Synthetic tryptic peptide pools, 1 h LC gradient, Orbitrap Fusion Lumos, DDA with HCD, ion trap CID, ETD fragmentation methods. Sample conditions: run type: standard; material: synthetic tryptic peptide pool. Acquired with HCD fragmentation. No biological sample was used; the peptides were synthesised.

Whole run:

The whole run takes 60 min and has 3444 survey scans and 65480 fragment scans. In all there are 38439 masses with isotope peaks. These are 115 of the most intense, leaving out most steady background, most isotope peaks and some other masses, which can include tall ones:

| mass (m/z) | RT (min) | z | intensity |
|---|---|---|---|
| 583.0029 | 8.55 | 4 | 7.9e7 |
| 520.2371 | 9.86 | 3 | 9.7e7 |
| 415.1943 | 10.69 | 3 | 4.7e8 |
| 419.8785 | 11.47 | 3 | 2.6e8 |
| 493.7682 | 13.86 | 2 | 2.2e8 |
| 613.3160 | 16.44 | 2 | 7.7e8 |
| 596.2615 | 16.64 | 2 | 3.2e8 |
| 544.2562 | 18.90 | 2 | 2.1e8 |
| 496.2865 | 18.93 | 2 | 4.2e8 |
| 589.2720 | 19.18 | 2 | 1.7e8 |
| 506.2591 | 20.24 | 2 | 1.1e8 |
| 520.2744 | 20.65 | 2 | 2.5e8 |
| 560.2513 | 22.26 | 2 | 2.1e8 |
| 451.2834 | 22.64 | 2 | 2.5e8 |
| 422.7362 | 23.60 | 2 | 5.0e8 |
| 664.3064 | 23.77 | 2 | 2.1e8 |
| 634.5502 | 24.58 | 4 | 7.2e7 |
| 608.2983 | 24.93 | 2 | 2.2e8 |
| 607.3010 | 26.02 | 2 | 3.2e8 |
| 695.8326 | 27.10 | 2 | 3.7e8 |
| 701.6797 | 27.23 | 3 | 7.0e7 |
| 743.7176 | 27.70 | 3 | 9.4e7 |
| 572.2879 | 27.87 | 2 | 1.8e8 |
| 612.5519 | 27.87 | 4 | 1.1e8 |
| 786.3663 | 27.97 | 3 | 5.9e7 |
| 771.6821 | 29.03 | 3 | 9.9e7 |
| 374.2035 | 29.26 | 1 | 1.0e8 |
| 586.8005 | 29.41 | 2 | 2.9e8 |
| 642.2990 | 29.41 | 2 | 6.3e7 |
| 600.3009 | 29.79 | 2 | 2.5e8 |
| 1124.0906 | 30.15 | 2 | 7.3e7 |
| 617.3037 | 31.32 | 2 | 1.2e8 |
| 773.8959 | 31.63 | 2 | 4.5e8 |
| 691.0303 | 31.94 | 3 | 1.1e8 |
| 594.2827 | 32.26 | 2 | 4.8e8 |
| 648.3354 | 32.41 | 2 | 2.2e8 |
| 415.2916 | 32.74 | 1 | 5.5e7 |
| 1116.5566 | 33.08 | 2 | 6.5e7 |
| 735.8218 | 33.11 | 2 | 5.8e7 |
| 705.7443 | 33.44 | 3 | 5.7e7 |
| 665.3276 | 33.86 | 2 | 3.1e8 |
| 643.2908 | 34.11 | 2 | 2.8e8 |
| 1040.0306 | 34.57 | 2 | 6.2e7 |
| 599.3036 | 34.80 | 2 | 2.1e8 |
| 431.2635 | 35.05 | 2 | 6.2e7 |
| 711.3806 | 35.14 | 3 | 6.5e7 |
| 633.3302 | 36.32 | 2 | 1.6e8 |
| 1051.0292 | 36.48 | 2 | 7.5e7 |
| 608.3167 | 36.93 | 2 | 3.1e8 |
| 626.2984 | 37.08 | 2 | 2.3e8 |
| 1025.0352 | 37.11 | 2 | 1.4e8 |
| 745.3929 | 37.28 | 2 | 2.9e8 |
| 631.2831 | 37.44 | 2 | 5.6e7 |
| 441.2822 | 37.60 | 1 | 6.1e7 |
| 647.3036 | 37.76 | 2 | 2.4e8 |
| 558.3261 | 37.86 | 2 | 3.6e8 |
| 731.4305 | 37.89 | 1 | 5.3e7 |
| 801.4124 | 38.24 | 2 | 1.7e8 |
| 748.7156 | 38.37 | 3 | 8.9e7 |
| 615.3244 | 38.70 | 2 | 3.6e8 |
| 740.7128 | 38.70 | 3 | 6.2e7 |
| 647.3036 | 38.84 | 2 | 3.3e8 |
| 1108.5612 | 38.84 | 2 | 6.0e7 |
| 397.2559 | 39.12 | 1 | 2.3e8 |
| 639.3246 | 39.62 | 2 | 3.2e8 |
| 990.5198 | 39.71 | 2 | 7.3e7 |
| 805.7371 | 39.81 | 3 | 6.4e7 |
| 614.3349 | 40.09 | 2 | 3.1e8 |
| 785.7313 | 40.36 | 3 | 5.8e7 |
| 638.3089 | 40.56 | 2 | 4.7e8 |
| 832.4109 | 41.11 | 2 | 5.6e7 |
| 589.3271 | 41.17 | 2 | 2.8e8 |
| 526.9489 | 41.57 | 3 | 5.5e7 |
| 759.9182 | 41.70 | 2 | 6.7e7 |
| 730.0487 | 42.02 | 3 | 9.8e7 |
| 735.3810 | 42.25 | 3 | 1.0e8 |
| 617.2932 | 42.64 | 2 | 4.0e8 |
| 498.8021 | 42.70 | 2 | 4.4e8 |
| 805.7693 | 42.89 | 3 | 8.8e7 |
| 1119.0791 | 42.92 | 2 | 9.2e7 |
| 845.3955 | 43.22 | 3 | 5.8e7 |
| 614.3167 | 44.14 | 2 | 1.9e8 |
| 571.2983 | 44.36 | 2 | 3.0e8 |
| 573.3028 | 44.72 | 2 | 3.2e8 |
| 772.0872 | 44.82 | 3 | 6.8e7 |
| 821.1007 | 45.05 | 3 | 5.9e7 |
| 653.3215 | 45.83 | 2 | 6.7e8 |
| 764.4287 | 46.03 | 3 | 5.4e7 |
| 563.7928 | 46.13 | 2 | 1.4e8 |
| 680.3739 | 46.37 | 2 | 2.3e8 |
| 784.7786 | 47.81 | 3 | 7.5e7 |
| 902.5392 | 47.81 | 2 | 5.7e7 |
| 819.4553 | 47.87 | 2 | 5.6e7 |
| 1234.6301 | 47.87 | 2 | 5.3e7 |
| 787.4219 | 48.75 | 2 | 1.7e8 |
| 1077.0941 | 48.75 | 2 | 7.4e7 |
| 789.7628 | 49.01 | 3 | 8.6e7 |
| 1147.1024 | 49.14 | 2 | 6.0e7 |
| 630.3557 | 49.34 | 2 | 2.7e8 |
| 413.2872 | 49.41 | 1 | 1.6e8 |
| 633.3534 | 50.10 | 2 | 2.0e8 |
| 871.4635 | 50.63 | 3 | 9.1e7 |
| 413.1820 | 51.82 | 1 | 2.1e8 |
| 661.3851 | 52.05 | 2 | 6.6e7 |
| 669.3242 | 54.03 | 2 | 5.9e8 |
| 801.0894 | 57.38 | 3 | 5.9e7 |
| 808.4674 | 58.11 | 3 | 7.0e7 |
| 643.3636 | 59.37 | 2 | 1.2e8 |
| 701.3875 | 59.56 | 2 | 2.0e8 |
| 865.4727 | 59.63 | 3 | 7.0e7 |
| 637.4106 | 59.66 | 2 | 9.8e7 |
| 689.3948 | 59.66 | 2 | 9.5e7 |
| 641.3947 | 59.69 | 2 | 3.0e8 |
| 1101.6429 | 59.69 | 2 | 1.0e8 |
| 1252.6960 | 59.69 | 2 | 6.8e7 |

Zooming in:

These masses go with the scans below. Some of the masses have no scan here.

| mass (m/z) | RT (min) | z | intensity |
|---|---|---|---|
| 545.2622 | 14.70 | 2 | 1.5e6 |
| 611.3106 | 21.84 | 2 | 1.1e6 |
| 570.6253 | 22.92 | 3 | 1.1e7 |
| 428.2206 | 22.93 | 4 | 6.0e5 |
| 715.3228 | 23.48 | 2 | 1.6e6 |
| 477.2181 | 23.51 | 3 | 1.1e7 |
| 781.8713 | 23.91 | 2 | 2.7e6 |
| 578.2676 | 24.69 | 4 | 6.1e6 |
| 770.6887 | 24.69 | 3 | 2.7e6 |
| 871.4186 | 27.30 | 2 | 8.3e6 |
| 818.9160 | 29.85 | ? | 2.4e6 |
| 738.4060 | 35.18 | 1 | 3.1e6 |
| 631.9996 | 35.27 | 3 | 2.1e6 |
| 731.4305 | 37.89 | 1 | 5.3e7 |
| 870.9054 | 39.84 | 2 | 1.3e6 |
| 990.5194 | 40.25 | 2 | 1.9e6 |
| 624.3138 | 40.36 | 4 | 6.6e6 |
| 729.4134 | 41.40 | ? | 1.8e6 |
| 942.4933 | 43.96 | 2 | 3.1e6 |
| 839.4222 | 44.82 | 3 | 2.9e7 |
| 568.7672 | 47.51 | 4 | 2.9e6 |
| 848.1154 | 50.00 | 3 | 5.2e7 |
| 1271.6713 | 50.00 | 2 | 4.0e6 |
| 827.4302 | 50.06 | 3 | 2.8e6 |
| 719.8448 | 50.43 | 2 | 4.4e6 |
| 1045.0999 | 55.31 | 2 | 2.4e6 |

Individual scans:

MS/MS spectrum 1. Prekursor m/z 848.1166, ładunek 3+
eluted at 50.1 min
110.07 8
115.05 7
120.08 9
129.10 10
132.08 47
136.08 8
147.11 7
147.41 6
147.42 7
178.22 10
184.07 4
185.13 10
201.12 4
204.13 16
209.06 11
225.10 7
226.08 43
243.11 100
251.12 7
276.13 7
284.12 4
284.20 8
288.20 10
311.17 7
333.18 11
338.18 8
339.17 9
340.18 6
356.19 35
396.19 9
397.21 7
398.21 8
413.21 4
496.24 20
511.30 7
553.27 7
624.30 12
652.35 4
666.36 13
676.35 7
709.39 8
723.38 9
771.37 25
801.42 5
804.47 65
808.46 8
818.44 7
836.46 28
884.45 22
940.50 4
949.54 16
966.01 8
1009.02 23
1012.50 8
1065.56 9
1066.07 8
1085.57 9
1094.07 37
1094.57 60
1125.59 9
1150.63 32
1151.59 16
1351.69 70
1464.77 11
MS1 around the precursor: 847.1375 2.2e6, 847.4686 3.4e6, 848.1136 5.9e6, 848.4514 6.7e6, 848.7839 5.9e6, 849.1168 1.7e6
Best candidate: NQLGLSLQSHLPELQLFQYEGK 99%
Labelled peaks: {"imm. H": 110.07, "imm. F": 120.08, "y1-H2O": 129.10, "imm. Y": 136.08, "y1": 147.11, "int. LS": 201.12, "y2": 204.13, "b2-H2O": 225.10, "b2-NH3": 226.08, "b2": 243.11, "int. FQ": 276.13, "int. LGL": 284.20, "y3": 333.18, "b3-H2O": 338.18, "b3-NH3": 339.17, "int. LPE": 340.18, "b3": 356.19, "b4-NH3": 396.19, "b4": 413.21, "y4": 496.24, "y5": 624.30, "y11++": 676.35, "y6": 771.37, "y13++": 801.42, "b8-H2O": 836.46, "y7": 884.45, "y17++": 1009.02, "y8": 1012.50, "y18++": 1065.56, "y18++ isotope": 1066.07, "y19-NH3++": 1085.57, "y19++": 1094.07, "y19++ isotope": 1094.57, "y9": 1125.59, "y20++": 1150.63, "y11": 1351.69, "y12": 1464.77}

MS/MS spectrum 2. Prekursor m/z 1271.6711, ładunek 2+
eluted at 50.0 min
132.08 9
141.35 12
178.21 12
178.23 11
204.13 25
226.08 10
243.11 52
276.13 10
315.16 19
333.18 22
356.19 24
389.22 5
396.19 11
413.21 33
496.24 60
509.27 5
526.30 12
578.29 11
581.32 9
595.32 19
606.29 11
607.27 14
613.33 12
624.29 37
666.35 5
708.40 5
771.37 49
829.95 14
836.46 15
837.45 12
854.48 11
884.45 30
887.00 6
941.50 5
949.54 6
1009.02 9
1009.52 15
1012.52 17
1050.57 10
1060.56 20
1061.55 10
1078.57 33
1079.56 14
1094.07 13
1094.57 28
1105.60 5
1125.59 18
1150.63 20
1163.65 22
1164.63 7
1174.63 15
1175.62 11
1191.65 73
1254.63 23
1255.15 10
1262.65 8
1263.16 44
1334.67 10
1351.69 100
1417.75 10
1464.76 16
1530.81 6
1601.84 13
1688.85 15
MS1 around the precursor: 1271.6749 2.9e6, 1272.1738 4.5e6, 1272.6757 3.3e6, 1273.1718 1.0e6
The same neutral mass as scan 1, at another charge and at about the same time. Recurring here: that scan's y7, y8, y9, y11, y12, y17++, y19++ and y20++.
Best candidate: NQLGLSLQSHLPELQLFQYEGK 99%
Labelled peaks: {"y2": 204.13, "b2-NH3": 226.08, "b2": 243.11, "int. FQ": 276.13, "y3-H2O": 315.16, "y3": 333.18, "b3": 356.19, "int. QLF": 389.22, "b4-NH3": 396.19, "b4": 413.21, "y4": 496.24, "b5-NH3": 509.27, "b5": 526.30, "int. PELQL": 581.32, "b6-H2O": 595.32, "y5-H2O": 606.29, "y5-NH3": 607.27, "b6": 613.33, "y5": 624.29, "b7-H2O": 708.40, "y6": 771.37, "b15++": 829.95, "b8-H2O": 836.46, "b8-NH3": 837.45, "b8": 854.48, "y7": 884.45, "b9": 941.50, "y17++": 1009.02, "y17++ isotope": 1009.52, "y8": 1012.52, "a10": 1050.57, "b10-H2O": 1060.56, "b10-NH3": 1061.55, "b10": 1078.57, "b10 isotope": 1079.56, "y19++": 1094.07, "y19++ isotope": 1094.57, "b19++": 1105.60, "y9": 1125.59, "y20++": 1150.63, "a11": 1163.65, "b11-NH3": 1174.63, "b11-NH3 isotope": 1175.62, "b11": 1191.65, "y10": 1254.63, "precursor-H2O++": 1262.65, "precursor-NH3++": 1263.16, "y11-NH3": 1334.67, "y11": 1351.69, "b13": 1417.75, "y12": 1464.76, "b14": 1530.81, "y13": 1601.84, "y14": 1688.85}

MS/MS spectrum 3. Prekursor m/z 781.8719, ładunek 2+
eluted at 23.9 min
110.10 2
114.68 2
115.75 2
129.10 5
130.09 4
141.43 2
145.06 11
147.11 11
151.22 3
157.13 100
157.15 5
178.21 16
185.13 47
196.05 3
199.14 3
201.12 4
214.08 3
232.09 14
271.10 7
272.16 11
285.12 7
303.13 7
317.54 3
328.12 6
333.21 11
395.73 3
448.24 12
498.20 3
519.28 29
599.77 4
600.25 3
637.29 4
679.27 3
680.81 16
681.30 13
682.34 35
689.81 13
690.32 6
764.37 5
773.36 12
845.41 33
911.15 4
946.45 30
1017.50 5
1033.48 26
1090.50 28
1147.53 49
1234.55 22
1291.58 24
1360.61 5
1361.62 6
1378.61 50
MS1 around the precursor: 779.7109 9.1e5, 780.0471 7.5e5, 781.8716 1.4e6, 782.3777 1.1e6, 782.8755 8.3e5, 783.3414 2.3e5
Best candidate: AISGSGGSTYYADSVK 99%
Labelled peaks: {"y1-H2O": 129.10, "y1-NH3": 130.09, "int. SG": 145.06, "y1": 147.11, "a2": 157.13, "b2": 185.13, "int. IS": 201.12, "int. SGS-H2O": 214.08, "int. SGS": 232.09, "b3": 272.16, "int. GGST": 303.13, "y3": 333.21, "y4": 448.24, "y5": 519.28, "y13-H2O++": 637.29, "y14-H2O++": 680.81, "y14-NH3++": 681.30, "y6": 682.34, "y14++": 689.81, "y14++ isotope": 690.32, "precursor-NH3++": 773.36, "y7": 845.41, "y8": 946.45, "y9": 1033.48, "y10": 1090.50, "y11": 1147.53, "y12": 1234.55, "y13": 1291.58, "y14-H2O": 1360.61, "y14-H2O isotope": 1361.62, "y14": 1378.61}

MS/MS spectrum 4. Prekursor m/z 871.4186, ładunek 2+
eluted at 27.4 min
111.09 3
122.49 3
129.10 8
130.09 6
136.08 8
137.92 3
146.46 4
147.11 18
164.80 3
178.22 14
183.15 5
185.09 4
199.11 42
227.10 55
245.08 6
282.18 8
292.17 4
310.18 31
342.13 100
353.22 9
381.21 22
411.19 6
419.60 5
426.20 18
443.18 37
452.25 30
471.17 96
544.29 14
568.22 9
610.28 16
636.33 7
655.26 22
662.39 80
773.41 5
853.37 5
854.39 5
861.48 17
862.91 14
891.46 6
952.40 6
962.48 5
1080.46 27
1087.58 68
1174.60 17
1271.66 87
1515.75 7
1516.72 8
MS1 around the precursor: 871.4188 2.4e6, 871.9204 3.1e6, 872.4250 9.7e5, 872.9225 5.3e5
Best candidate: PEDEPSPEAQPIAAYK 99%
Labelled peaks: {"y1-H2O": 129.10, "y1-NH3": 130.09, "imm. Y": 136.08, "y1": 147.11, "int. PS": 185.09, "a2": 199.11, "b2": 227.10, "int. ED": 245.08, "int. PIA": 282.18, "y2-H2O": 292.17, "y2": 310.18, "b3": 342.13, "int. PIAA": 353.22, "y3": 381.21, "int. EPSP": 411.19, "int. PEAQ": 426.20, "a4": 443.18, "y4": 452.25, "b4": 471.17, "y10++": 544.29, "b5": 568.22, "int. PSPEAQ": 610.28, "y12++": 636.33, "b6": 655.26, "y6": 662.39, "y7-NH3": 773.41, "y8": 861.48, "precursor-NH3++": 862.91, "b9": 952.40, "b10": 1080.46, "y10": 1087.58, "y11": 1174.60, "y12": 1271.66}

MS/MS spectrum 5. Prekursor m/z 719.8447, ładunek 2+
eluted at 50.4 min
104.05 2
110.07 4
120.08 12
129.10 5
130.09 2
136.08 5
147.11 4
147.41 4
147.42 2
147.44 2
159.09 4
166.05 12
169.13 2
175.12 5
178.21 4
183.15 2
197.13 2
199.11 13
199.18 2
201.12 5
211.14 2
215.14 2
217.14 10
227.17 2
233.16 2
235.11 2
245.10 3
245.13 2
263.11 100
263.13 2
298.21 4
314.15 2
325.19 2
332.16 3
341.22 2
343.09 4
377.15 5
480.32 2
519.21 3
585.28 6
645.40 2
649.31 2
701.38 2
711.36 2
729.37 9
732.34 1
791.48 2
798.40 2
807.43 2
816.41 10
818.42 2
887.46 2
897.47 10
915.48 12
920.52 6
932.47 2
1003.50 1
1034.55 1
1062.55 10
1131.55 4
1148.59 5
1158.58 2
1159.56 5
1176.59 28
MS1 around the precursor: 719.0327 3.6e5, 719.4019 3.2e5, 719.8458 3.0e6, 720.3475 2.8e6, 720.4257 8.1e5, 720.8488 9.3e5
Best candidate: MLSLFHSVFNPM[+15.9949] 99%
Labelled peaks: {"imm. M": 104.05, "imm. H": 110.07, "imm. F": 120.08, "y1": 166.05, "y2-CH4SO": 199.11, "int. LS": 201.12, "a2": 217.14, "y2-H2O": 245.10, "b2": 245.13, "y2": 263.11, "b3-H2O": 314.15, "b3": 332.16, "y3": 377.15, "a6": 701.38, "b6": 729.37, "b7-H2O": 798.40, "b7": 816.41, "b8-H2O": 897.47, "b8": 915.48, "a9": 1034.55, "b9": 1062.55, "a10": 1148.59, "b10-H2O": 1158.58, "b10-NH3": 1159.56, "b10": 1176.59}

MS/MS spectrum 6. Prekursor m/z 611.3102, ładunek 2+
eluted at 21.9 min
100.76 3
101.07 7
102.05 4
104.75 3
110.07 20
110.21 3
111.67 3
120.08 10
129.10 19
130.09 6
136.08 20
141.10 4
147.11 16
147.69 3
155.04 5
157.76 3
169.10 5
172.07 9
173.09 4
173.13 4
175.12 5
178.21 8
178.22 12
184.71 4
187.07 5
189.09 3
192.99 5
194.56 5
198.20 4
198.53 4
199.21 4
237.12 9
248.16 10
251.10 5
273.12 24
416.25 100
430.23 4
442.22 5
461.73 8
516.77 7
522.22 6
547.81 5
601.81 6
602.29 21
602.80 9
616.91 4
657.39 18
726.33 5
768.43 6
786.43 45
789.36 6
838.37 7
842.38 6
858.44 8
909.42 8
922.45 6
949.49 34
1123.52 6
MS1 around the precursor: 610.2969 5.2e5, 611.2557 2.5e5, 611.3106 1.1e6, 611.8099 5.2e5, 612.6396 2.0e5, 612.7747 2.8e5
Best candidate: GNTYEQIPATK 99%
Labelled peaks: {"imm. Q": 101.07, "imm. E": 102.05, "y1-H2O": 129.10, "y1-NH3": 130.09, "imm. Y": 136.08, "int. PA-CO": 141.10, "y1": 147.11, "b2-NH3": 155.04, "int. PA": 169.10, "b2": 172.07, "int. AT": 173.09, "y2": 248.16, "b3": 273.12, "y4": 416.25, "y9-H2O++": 516.77, "int. TYEQ": 522.22, "precursor-NH3++": 602.80, "y6": 657.39, "y7-H2O": 768.43, "y7": 786.43, "y8": 949.49}

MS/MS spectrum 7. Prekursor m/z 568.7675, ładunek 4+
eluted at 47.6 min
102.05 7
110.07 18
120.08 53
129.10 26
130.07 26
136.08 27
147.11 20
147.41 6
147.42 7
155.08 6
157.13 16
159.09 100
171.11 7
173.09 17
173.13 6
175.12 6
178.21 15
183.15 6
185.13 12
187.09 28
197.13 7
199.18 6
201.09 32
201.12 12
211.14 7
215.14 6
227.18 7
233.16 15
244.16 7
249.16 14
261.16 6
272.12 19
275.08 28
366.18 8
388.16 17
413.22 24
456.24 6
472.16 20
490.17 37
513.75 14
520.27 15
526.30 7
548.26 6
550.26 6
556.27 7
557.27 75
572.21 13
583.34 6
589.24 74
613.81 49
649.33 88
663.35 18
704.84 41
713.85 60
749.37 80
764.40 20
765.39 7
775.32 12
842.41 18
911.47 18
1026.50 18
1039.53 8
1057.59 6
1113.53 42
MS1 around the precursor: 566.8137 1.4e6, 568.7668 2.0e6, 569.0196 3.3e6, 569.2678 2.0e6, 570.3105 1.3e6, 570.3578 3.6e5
Best candidate: NC[+57.0215]SQVWAEALSDFTHLHEK 99%
Labelled peaks: {"imm. E": 102.05, "imm. H": 110.07, "imm. F": 120.08, "y1-H2O": 129.10, "y2-NH3++": 130.07, "y1": 147.11, "int. AL-CO": 157.13, "imm. W": 159.09, "int. AE-CO": 173.09, "int. LS-CO": 173.13, "int. AL": 185.13, "int. AE": 201.09, "int. LS": 201.12, "int. AEA": 272.12, "b2": 275.08, "y3": 413.22, "y7++": 456.24, "b4-H2O": 472.16, "b4": 490.17, "y8++": 513.75, "y4": 526.30, "y9-H2O++": 548.26, "y9++": 557.27, "b5-NH3": 572.21, "b5": 589.24, "y10++": 613.81, "y11++": 649.33, "y5": 663.35, "y12-H2O++": 704.84, "y12++": 713.85, "y13++": 749.37, "y6": 764.40, "b6": 775.32, "y14++": 842.41, "y7": 911.47, "y8": 1026.50, "y9": 1113.53}

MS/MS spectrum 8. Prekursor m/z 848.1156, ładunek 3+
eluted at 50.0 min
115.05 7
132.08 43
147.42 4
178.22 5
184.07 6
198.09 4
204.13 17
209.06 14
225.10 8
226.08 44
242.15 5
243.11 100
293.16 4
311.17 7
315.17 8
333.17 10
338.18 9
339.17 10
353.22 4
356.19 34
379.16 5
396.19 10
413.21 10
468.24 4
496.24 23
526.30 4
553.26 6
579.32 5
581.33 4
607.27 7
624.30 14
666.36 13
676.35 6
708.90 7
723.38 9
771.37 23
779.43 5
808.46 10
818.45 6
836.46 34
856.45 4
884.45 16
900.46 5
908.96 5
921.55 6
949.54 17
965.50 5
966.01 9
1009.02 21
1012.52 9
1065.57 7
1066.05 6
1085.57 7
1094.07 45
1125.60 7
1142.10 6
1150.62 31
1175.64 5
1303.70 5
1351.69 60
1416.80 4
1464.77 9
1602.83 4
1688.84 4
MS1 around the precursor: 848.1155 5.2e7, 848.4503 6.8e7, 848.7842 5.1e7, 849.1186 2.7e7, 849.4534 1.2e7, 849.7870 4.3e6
Same neutral mass as scan 2, in a different charge state and at about the same time. The peaks in common include scan 2's y7, y8, y9, y11, y12, y17++, y19++ and y20++.
Best candidate: NQLGLSLQSHLPELQLFQYEGK 99%
Labelled peaks: {"y2": 204.13, "b2-H2O": 225.10, "b2-NH3": 226.08, "int. QL": 242.15, "b2": 243.11, "y3-H2O": 315.17, "y3": 333.17, "b3-H2O": 338.18, "b3-NH3": 339.17, "b3": 356.19, "b4-NH3": 396.19, "b4": 413.21, "int. PELQ": 468.24, "y4": 496.24, "b5": 526.30, "int. PELQL": 581.33, "y5-NH3": 607.27, "y5": 624.30, "y11++": 676.35, "y6": 771.37, "b8-H2O": 836.46, "y7": 884.45, "y15-NH3++": 900.46, "y15++": 908.96, "y16++": 965.50, "y16++ isotope": 966.01, "y17++": 1009.02, "y8": 1012.52, "y18++": 1065.57, "y18++ isotope": 1066.05, "y19-NH3++": 1085.57, "y19++": 1094.07, "y9": 1125.60, "y20-NH3++": 1142.10, "y20++": 1150.62, "y11": 1351.69, "y12": 1464.77}

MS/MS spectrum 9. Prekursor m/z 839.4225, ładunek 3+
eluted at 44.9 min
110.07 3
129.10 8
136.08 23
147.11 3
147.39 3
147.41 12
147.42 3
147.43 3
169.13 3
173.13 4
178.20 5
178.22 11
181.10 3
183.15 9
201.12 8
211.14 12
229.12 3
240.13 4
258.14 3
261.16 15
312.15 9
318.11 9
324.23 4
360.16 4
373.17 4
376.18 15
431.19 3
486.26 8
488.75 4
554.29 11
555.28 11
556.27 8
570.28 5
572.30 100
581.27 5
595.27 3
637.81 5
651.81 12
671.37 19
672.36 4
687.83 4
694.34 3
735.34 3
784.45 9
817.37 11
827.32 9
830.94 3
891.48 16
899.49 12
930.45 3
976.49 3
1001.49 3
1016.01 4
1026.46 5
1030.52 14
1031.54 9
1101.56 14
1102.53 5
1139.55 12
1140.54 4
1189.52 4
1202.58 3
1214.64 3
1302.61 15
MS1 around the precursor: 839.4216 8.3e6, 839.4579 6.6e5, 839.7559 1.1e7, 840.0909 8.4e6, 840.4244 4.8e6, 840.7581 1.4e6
Best candidate: ISGLDPHQQYYIAMDIVPVDNK 99%
Labelled peaks: {"imm. H": 110.07, "y1-H2O": 129.10, "imm. Y": 136.08, "y1": 147.11, "a2": 173.13, "b2": 201.12, "int. LD": 229.12, "b3-H2O": 240.13, "b3": 258.14, "y2": 261.16, "int. PVD": 312.15, "int. AMD": 318.11, "int. MDI": 360.16, "int. SGLD": 373.17, "y3": 376.18, "int. IAMD": 431.19, "b5": 486.26, "b9++": 488.75, "y5-H2O": 554.29, "y5-NH3": 555.28, "b10++": 570.28, "y5": 572.30, "b11++": 651.81, "y6": 671.37, "b13-NH3++": 735.34, "y7": 784.45, "int. PHQQYY": 817.37, "y8": 899.49, "b9": 976.49, "y17++": 1016.01, "y9": 1030.52, "y10": 1101.56, "b10": 1139.55, "b10 isotope": 1140.54, "y11": 1214.64, "b11": 1302.61}

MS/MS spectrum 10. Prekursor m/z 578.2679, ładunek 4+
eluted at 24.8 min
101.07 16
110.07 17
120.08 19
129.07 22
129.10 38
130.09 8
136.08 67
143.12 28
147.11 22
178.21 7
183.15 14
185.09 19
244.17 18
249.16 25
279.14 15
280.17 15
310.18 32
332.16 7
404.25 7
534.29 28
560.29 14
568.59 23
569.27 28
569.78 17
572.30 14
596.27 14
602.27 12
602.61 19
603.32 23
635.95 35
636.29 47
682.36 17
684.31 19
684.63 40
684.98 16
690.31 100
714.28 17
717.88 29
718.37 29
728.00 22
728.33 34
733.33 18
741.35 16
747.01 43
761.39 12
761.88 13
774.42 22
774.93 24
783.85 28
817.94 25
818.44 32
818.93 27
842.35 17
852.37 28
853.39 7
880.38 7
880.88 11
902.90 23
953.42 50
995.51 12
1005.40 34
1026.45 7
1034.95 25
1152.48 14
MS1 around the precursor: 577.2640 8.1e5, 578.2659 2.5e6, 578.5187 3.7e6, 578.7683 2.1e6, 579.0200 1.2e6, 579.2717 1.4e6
Best candidate: AGLYTTHTGQKFYQC[+57.0215]DEYK 99%
Labelled peaks: {"a2": 101.07, "imm. H": 110.07, "imm. F": 120.08, "b2": 129.07, "y1-H2O": 129.10, "y1-NH3": 130.09, "imm. Y": 136.08, "y1": 147.11, "y2": 310.18, "y13+++": 568.59, "y14+++": 602.27, "y14+++ isotope": 602.61, "y15+++": 635.95, "y15+++ isotope": 636.29, "y16+++": 690.31, "y5": 714.28, "y17+++": 728.00, "y17+++ isotope": 728.33, "y11++": 733.33, "y18+++": 747.01, "y12++": 783.85, "y6": 842.35, "y13++": 852.37, "y14++": 902.90, "y15++": 953.42, "y7": 1005.40, "y16-NH3++": 1026.45, "y16++": 1034.95, "y8": 1152.48}

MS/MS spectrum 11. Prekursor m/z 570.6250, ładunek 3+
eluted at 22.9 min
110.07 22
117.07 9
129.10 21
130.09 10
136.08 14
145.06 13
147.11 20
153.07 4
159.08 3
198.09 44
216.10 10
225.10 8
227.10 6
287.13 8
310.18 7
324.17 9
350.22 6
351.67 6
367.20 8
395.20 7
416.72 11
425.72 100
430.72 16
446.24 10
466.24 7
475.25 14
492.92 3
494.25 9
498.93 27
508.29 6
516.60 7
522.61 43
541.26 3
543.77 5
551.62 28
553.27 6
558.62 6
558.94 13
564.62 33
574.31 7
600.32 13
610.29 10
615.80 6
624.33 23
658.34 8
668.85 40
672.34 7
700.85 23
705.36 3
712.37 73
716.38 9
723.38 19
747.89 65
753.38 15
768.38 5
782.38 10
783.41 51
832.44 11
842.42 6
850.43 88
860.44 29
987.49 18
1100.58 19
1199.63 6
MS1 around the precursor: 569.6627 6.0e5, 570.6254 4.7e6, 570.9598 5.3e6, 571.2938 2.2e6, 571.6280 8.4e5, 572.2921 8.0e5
Best candidate: GSAASHVLHPESGLGYK 99%
Labelled peaks: {"imm. H": 110.07, "a2": 117.07, "y1-H2O": 129.10, "y1-NH3": 130.09, "imm. Y": 136.08, "b2": 145.06, "y1": 147.11, "int. SA": 159.08, "b3-H2O": 198.09, "b3": 216.10, "int. SH": 225.10, "int. PE": 227.10, "b4": 287.13, "y2": 310.18, "int. SHV": 324.17, "int. HVL": 350.22, "y3": 367.20, "int. ASHV": 395.20, "y8++": 425.72, "b9++": 430.72, "y9++": 494.25, "y14+++": 498.93, "y15+++": 522.61, "int. PESGLG": 541.26, "b11++": 543.77, "y16+++": 551.62, "precursor-H2O+++": 564.62, "y11++": 600.32, "b7": 610.29, "b13++": 615.80, "y6": 624.33, "y12++": 668.85, "b14++": 672.34, "b15++": 700.85, "b8-H2O": 705.36, "y13++": 712.37, "b8": 723.38, "y14++": 747.89, "y7": 753.38, "b16++": 782.38, "y15++": 783.41, "a9": 832.44, "b9-H2O": 842.42, "y8": 850.43, "b9": 860.44, "y9": 987.49, "y10": 1100.58, "y11": 1199.63}

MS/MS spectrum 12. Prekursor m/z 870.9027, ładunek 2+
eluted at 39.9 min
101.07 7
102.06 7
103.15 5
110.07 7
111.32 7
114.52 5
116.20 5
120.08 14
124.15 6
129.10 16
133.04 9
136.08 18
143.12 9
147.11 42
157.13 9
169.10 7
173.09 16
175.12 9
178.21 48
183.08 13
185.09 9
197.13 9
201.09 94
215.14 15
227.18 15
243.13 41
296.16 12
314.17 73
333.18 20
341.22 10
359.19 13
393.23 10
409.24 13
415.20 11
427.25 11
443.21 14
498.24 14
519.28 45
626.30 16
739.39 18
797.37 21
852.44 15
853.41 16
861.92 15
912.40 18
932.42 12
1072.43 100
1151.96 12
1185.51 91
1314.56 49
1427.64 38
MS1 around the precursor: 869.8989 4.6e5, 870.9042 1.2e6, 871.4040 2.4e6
Best candidate: EAILELC[+57.0215]DDYSVADK 99%
Labelled peaks: {"a1": 102.06, "y1-H2O": 129.10, "imm. C(cam)": 133.04, "imm. Y": 136.08, "y1": 147.11, "a2": 173.09, "b2-H2O": 183.08, "b2": 201.09, "int. LE-CO": 215.14, "int. IL": 227.18, "int. LE": 243.13, "b3-H2O": 296.16, "b3": 314.17, "y3": 333.18, "b4-H2O": 409.24, "b4": 427.25, "y5": 519.28, "y7": 797.37, "y8": 912.40, "y9": 1072.43, "y10": 1185.51, "y11": 1314.56, "y12": 1427.64}

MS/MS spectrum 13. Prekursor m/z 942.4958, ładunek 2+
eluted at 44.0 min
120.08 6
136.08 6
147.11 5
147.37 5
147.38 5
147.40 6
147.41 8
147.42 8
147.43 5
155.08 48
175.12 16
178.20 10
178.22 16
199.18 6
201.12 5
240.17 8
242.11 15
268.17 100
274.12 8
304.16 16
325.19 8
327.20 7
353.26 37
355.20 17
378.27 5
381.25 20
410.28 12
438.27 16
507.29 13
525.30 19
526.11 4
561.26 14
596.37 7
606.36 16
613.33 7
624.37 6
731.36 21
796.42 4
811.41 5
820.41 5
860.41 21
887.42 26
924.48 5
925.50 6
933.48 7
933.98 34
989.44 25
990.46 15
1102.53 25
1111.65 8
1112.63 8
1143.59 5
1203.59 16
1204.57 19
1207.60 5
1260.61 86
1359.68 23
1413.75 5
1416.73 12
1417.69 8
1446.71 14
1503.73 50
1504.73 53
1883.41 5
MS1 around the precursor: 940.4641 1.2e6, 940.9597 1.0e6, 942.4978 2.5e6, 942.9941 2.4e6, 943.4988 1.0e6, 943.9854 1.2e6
Best candidate: PGLIGSVGTLEEGIQEER 90%
Labelled peaks: {"b2": 155.08, "y1": 175.12, "a3": 240.17, "b3": 268.17, "y2": 304.16, "a4": 353.26, "b4": 381.25, "a5": 410.28, "b5": 438.27, "b6-H2O": 507.29, "b6": 525.30, "y4": 561.26, "a7": 596.37, "b7-H2O": 606.36, "b7": 624.37, "y6": 731.36, "y7": 860.41, "precursor-H2O++": 933.48, "precursor-NH3++": 933.98, "y9": 1102.53, "y10": 1203.59, "y11": 1260.61, "y12": 1359.68, "y13": 1446.71, "y14": 1503.73, "y14 isotope": 1504.73}

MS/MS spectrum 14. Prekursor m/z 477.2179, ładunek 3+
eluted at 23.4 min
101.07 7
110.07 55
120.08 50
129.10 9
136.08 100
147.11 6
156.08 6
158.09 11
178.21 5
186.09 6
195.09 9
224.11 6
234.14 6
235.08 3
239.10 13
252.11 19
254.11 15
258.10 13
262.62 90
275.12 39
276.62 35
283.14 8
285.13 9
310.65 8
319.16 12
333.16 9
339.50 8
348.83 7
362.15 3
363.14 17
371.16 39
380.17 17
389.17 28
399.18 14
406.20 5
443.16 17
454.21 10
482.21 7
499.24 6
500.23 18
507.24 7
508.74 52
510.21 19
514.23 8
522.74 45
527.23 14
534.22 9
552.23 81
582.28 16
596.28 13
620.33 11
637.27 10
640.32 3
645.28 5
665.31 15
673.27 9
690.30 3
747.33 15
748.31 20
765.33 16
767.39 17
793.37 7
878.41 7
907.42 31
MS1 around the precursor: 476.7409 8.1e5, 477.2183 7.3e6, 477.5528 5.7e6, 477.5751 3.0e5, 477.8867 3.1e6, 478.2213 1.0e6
Best candidate: HHNYLQNHFYG 99%
Labelled peaks: {"imm. Q": 101.07, "imm. H": 110.07, "imm. F": 120.08, "imm. Y": 136.08, "b3++": 195.09, "int. HN-CO": 224.11, "y2": 239.10, "int. HN": 252.11, "b2": 275.12, "b4++": 276.62, "int. HF": 285.13, "b5++": 333.16, "b3-H2O": 371.16, "int. QNH": 380.17, "b3": 389.17, "int. NHF": 399.18, "b7++": 454.21, "b8-NH3++": 514.23, "b8++": 522.74, "int. QNHF": 527.23, "b4-H2O": 534.22, "b4": 552.23, "b9++": 596.28, "y5": 637.27, "b5": 665.31, "y6-NH3": 748.31, "y6": 765.33, "b6": 793.37, "y7": 878.41, "b7": 907.42}

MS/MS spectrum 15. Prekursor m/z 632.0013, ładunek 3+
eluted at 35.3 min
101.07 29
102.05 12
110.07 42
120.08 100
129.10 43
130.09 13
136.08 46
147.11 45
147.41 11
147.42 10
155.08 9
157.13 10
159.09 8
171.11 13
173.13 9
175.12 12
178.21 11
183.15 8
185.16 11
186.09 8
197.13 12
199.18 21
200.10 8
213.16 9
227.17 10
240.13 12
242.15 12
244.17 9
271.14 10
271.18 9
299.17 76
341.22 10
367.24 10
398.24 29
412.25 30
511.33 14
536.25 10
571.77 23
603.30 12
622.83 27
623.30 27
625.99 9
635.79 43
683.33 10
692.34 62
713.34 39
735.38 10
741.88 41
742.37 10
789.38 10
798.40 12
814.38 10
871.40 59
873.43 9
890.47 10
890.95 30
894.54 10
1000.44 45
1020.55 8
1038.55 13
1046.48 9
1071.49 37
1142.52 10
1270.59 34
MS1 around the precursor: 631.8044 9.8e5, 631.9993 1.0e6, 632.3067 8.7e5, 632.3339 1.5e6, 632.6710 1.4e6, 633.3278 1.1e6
Best candidate: IGQLVLGAAAEGTGGEHWK 99%
Labelled peaks: {"imm. Q": 101.07, "imm. E": 102.05, "imm. H": 110.07, "y1-H2O": 129.10, "y1-NH3": 130.09, "y1": 147.11, "imm. W": 159.09, "b2": 171.11, "int. LV-CO": 185.16, "int. GQ": 186.09, "int. GAA": 200.10, "int. LV": 213.16, "int. QL": 242.15, "int. GAAA": 271.14, "a3": 271.18, "b3": 299.17, "int. QLV": 341.22, "int. GQLV": 398.24, "b4": 412.25, "b5": 511.33, "y10++": 536.25, "y11++": 571.77, "precursor-H2O+++": 625.99, "y13++": 635.79, "y14-H2O++": 683.33, "y14++": 692.34, "y6": 713.34, "y15++": 741.88, "y15++ isotope": 742.37, "y16++": 798.40, "y7": 814.38, "y8": 871.40, "y18++": 890.95, "b10": 894.54, "y9": 1000.44, "y10": 1071.49, "y11": 1142.52, "y13": 1270.59}

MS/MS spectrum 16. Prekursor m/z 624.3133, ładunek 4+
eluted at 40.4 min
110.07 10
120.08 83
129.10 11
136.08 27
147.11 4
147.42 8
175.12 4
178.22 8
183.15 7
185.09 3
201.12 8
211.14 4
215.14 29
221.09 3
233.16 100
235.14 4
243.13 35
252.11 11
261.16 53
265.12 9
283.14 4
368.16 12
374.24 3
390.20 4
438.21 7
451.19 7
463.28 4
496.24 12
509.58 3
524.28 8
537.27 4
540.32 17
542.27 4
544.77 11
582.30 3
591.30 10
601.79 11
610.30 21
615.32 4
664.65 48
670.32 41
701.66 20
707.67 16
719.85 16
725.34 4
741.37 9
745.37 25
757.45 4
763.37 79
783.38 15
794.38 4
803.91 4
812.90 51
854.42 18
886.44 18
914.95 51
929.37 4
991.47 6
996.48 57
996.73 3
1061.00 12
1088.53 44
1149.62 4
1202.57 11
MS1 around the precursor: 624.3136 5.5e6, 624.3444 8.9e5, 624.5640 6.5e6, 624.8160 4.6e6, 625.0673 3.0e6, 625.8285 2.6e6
Best candidate: LFLEYGFVSVHNPHAC[+57.0215]VYVSR 99%
Labelled peaks: {"imm. H": 110.07, "imm. F": 120.08, "imm. Y": 136.08, "y1": 175.12, "int. LE-CO": 215.14, "int. YG": 221.09, "a2": 233.16, "int. LE": 243.13, "int. HN": 252.11, "b2": 261.16, "int. YGF": 368.16, "b3": 374.24, "int. FLE": 390.20, "int. SVHN": 438.21, "y8++": 496.24, "y4": 524.28, "y14+++": 542.27, "y9++": 544.77, "y15+++": 591.30, "y10++": 601.79, "y16+++": 610.30, "y17+++": 664.65, "y11++": 670.32, "y18+++": 707.67, "y12++": 719.85, "y19+++": 745.37, "y13++": 763.37, "y6": 783.38, "y20+++": 794.38, "y14++": 812.90, "y7": 854.42, "y15++": 886.44, "y16++": 914.95, "y8": 991.47, "y17++": 996.48, "y18++": 1061.00, "y9": 1088.53, "y10": 1202.57}

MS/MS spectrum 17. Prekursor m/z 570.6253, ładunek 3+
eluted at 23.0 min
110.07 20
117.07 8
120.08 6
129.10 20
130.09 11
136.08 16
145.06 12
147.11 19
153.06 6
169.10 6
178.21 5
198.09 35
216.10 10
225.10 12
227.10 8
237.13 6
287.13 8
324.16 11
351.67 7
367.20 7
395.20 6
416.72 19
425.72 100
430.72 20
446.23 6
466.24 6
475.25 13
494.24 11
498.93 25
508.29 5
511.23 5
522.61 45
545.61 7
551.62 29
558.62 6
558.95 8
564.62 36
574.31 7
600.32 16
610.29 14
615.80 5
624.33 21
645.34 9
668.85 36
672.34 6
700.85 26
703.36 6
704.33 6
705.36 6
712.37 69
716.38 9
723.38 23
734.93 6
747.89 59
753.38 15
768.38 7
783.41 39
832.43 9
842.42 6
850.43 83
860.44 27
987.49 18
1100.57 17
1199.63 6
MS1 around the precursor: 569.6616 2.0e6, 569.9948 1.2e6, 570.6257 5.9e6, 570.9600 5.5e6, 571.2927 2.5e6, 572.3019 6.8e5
Same precursor as scan 11 and at about the same time. Recurring here: scan 11's y11++, y12++, y13++, y14++, y14+++, y15++, y15+++ and y16+++.
Best candidate: GSAASHVLHPESGLGYK 99%
Labelled peaks: {"imm. H": 110.07, "a2": 117.07, "y1-H2O": 129.10, "y1-NH3": 130.09, "imm. Y": 136.08, "b2": 145.06, "y1": 147.11, "b3-H2O": 198.09, "b3": 216.10, "int. SH": 225.10, "int. PE": 227.10, "int. HV": 237.13, "b4": 287.13, "int. SHV": 324.16, "y3": 367.20, "int. ASHV": 395.20, "y8++": 425.72, "b9++": 430.72, "y9++": 494.24, "y14+++": 498.93, "b6": 511.23, "y15+++": 522.61, "y16+++": 551.62, "precursor-H2O+++": 564.62, "y11++": 600.32, "b7": 610.29, "b13++": 615.80, "y6": 624.33, "y12++": 668.85, "b14++": 672.34, "b15++": 700.85, "y13-H2O++": 703.36, "b8-H2O": 705.36, "y13++": 712.37, "b8": 723.38, "y14++": 747.89, "y7": 753.38, "y15++": 783.41, "a9": 832.43, "y8": 850.43, "b9": 860.44, "y9": 987.49, "y10": 1100.57, "y11": 1199.63}

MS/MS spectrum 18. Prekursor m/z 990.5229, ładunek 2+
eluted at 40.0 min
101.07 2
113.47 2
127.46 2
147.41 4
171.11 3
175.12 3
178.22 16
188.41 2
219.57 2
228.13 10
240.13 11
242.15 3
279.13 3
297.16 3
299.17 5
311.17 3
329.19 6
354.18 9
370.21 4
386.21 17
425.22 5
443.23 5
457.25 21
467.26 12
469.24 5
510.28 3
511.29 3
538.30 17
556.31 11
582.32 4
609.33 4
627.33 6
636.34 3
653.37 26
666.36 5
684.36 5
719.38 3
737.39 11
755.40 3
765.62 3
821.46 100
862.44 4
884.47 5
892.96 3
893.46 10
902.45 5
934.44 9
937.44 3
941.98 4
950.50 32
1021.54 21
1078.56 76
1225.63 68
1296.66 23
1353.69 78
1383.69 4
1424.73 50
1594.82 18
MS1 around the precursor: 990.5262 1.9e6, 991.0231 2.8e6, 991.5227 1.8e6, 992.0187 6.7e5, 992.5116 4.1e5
Best candidate: ASVQGLAGAFGAEPAPVAGPGR 99%
Labelled peaks: {"imm. Q": 101.07, "int. GL": 171.11, "y1": 175.12, "int. VQ": 228.13, "b3-H2O": 240.13, "int. GLA": 242.15, "int. QGL": 299.17, "y3": 329.19, "int. QGLA": 370.21, "b4": 386.21, "b5-H2O": 425.22, "b5": 443.23, "y5": 457.25, "y11++": 511.29, "b6-H2O": 538.30, "b6": 556.31, "b7-H2O": 609.33, "b7": 627.33, "y7-NH3": 636.34, "y7": 653.37, "b8-H2O": 666.36, "b8": 684.36, "b9-H2O": 737.39, "b9": 755.40, "y9": 821.46, "b10-H2O": 884.47, "b10": 902.45, "y10": 950.50, "y11": 1021.54, "y12": 1078.56, "y13": 1225.63, "y14": 1296.66, "y15": 1353.69, "b16": 1424.73, "b18": 1594.82}

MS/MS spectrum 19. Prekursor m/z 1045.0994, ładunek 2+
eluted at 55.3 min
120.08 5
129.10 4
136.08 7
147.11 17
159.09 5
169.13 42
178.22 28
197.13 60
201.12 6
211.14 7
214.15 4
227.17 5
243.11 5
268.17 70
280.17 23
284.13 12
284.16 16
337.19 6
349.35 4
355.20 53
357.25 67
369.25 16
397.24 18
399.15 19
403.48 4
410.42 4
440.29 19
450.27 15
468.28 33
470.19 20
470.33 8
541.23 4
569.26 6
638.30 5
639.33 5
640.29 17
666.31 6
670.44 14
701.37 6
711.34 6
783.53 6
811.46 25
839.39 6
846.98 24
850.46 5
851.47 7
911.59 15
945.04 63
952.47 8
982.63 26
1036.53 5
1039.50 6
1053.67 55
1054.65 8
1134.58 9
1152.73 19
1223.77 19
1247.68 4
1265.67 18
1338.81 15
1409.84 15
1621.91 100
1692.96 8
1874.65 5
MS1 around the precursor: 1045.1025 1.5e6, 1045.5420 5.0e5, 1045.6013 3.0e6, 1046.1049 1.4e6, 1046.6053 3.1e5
Best candidate: SPVAPDADAVAAQILSLLPLK 90%
Labelled peaks: {"y1-H2O": 129.10, "y1": 147.11, "b3": 284.16, "b4-H2O": 337.19, "b4": 355.20, "y3": 357.25, "y4": 470.33, "b7": 638.30, "y6": 670.44, "y7": 783.53}

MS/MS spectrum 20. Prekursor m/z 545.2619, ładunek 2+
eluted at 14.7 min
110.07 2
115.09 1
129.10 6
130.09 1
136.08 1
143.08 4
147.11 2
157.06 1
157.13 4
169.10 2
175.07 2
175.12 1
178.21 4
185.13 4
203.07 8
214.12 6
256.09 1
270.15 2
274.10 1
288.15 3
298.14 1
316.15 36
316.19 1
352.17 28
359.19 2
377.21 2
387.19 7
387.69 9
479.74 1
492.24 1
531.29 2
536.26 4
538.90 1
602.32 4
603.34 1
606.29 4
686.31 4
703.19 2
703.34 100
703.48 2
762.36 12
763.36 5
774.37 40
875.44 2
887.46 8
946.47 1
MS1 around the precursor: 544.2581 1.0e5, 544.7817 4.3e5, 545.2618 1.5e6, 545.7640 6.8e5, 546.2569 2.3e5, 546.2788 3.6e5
Best candidate: SDIAPNDTTR 99%
Labelled peaks: {"int. IA-CO": 157.13, "int. AP": 169.10, "a2": 175.07, "y1": 175.12, "int. IA": 185.13, "b2": 203.07, "a3": 288.15, "b3-H2O": 298.14, "b3": 316.15, "y6++": 352.17, "a4": 359.19, "y3": 377.21, "b4": 387.19, "y7++": 387.69, "y4": 492.24, "precursor-H2O++": 536.26, "y6-NH3": 686.31, "y6": 703.34, "y7": 774.37, "y8": 887.46}

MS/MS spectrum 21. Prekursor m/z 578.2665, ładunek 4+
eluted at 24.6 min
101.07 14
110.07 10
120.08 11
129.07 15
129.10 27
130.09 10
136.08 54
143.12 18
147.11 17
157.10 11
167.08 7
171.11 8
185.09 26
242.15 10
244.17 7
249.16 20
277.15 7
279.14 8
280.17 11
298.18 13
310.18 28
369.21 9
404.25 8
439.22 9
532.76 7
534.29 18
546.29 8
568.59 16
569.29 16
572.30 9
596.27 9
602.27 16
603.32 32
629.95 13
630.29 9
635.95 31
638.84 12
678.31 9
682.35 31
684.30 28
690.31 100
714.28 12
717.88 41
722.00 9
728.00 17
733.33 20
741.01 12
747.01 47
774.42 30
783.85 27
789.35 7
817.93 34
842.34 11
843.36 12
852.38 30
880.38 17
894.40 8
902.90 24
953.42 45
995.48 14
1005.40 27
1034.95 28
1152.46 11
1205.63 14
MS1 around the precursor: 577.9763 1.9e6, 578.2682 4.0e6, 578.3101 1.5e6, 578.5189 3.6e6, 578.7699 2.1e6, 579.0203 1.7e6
Same precursor as scan 10 and at about the same time. Shared peaks include scan 10's y14++, y14+++, y15++, y15+++, y16++, y16+++, y17+++ and y18+++.
Best candidate: AGLYTTHTGQKFYQC[+57.0215]DEYK 99%
Labelled peaks: {"a2": 101.07, "imm. H": 110.07, "imm. F": 120.08, "b2": 129.07, "y1-H2O": 129.10, "y1-NH3": 130.09, "imm. Y": 136.08, "int. GL-CO": 143.12, "y1": 147.11, "int. GL": 171.11, "b3": 242.15, "int. LY-CO": 249.16, "int. LY": 277.15, "y2": 310.18, "y3": 439.22, "y13+++": 568.59, "y14+++": 602.27, "y15+++": 635.95, "y16+++": 690.31, "y5": 714.28, "y17+++": 728.00, "y11++": 733.33, "y18+++": 747.01, "y12++": 783.85, "y6": 842.34, "y13-H2O++": 843.36, "y13++": 852.38, "y14++": 902.90, "y15++": 953.42, "y7": 1005.40, "y16++": 1034.95, "y8": 1152.46}

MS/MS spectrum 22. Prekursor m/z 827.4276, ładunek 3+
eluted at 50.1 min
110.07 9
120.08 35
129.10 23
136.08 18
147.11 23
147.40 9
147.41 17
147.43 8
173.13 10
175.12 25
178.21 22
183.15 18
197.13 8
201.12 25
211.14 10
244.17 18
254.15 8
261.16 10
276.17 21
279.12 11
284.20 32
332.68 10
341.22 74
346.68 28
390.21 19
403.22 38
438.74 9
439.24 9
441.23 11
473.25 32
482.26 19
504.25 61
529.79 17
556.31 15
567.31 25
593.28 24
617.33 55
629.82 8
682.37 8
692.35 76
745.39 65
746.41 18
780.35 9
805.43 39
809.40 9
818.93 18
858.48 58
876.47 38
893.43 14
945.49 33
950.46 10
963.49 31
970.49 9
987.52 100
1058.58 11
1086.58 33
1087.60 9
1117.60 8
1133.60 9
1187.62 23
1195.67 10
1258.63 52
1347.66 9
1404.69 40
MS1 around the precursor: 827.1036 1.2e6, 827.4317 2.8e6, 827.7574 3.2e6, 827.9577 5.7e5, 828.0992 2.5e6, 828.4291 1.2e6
Best candidate: HNLNNVIASLGC[+57.0215]TVELQINNTR 99%
Labelled peaks: {"imm. H": 110.07, "int. SL-CO": 173.13, "y1": 175.12, "int. SL": 201.12, "y2": 276.17, "int. VIA": 284.20, "b6++": 346.68, "y3": 390.21, "b7++": 403.22, "b8++": 438.74, "b8++ isotope": 439.24, "b9-H2O++": 473.25, "b9++": 482.26, "y4": 504.25, "b10-H2O++": 529.79, "b11++": 567.31, "b5": 593.28, "y5": 617.33, "b6": 692.35, "y6": 745.39, "y6 isotope": 746.41, "b7": 805.43, "y7": 858.48, "b8": 876.47, "b9-H2O": 945.49, "b9": 963.49, "y8-NH3": 970.49, "y8": 987.52, "y9": 1086.58, "y9 isotope": 1087.60, "b11": 1133.60, "y10": 1187.62, "y11": 1347.66, "y12": 1404.69}

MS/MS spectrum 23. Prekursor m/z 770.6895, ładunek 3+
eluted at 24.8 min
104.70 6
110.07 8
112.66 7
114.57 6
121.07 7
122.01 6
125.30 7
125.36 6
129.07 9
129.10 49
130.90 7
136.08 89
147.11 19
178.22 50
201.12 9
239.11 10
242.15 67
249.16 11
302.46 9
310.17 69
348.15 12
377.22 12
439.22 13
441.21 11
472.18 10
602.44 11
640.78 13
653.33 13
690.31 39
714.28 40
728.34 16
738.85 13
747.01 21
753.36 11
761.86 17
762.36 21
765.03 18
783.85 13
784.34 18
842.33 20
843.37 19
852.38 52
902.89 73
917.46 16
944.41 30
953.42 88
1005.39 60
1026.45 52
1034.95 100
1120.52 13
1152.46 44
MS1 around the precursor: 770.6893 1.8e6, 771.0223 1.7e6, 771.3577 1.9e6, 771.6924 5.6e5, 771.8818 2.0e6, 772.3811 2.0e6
Same neutral mass as scan 10, in a different charge state and at about the same time. The peaks in common include that scan's y8, y12++, y13++, y14++, y15++, y16++, y16+++ and y18+++.
Best candidate: AGLYTTHTGQKFYQC[+57.0215]DEYK 99%
Labelled peaks: {"imm. H": 110.07, "b2": 129.07, "y1-H2O": 129.10, "imm. Y": 136.08, "y1": 147.11, "int. TH": 239.11, "b3": 242.15, "y2": 310.17, "y3": 439.22, "int. TTHT": 441.21, "y9++": 640.78, "b12++": 653.33, "y16+++": 690.31, "y5": 714.28, "y18+++": 747.01, "y12++": 783.85, "y12++ isotope": 784.34, "y6": 842.33, "y13-H2O++": 843.37, "y13++": 852.38, "y14++": 902.89, "y15-H2O++": 944.41, "y15++": 953.42, "y7": 1005.39, "y16-NH3++": 1026.45, "y16++": 1034.95, "y8": 1152.46}

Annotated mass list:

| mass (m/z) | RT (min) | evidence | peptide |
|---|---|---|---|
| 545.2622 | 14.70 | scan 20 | SDIAPNDTTR |
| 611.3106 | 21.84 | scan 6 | GNTYEQIPATK |
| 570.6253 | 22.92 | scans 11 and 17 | GSAASHVLHPESGLGYK |
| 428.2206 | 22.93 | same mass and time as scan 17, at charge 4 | GSAASHVLHPESGLGYK |
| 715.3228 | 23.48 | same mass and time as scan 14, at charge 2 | HHNYLQNHFYG |
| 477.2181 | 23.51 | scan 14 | HHNYLQNHFYG |
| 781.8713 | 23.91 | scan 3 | AISGSGGSTYYADSVK |
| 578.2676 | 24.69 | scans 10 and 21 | AGLYTTHTGQKFYQC[+57.0215]DEYK |
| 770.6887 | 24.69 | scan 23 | AGLYTTHTGQKFYQC[+57.0215]DEYK |
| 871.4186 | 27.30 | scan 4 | PEDEPSPEAQPIAAYK |
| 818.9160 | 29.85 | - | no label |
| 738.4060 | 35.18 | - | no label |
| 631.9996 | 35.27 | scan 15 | IGQLVLGAAAEGTGGEHWK |
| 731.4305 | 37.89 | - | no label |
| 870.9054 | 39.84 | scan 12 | EAILELC[+57.0215]DDYSVADK |
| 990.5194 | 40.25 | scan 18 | ASVQGLAGAFGAEPAPVAGPGR |
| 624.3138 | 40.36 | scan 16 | LFLEYGFVSVHNPHAC[+57.0215]VYVSR |
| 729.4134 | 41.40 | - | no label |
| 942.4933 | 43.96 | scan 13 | PGLIGSVGTLEEGIQEER |
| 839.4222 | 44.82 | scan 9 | ISGLDPHQQYYIAMDIVPVDNK |
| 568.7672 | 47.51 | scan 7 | NC[+57.0215]SQVWAEALSDFTHLHEK |
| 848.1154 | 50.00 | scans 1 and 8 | NQLGLSLQSHLPELQLFQYEGK |
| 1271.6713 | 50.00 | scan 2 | NQLGLSLQSHLPELQLFQYEGK |
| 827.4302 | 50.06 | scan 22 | HNLNNVIASLGC[+57.0215]TVELQINNTR |
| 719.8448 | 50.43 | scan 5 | MLSLFHSVFNPM[+15.9949] |
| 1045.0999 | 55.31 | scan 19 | SPVAPDADAVAAQILSLLPLK |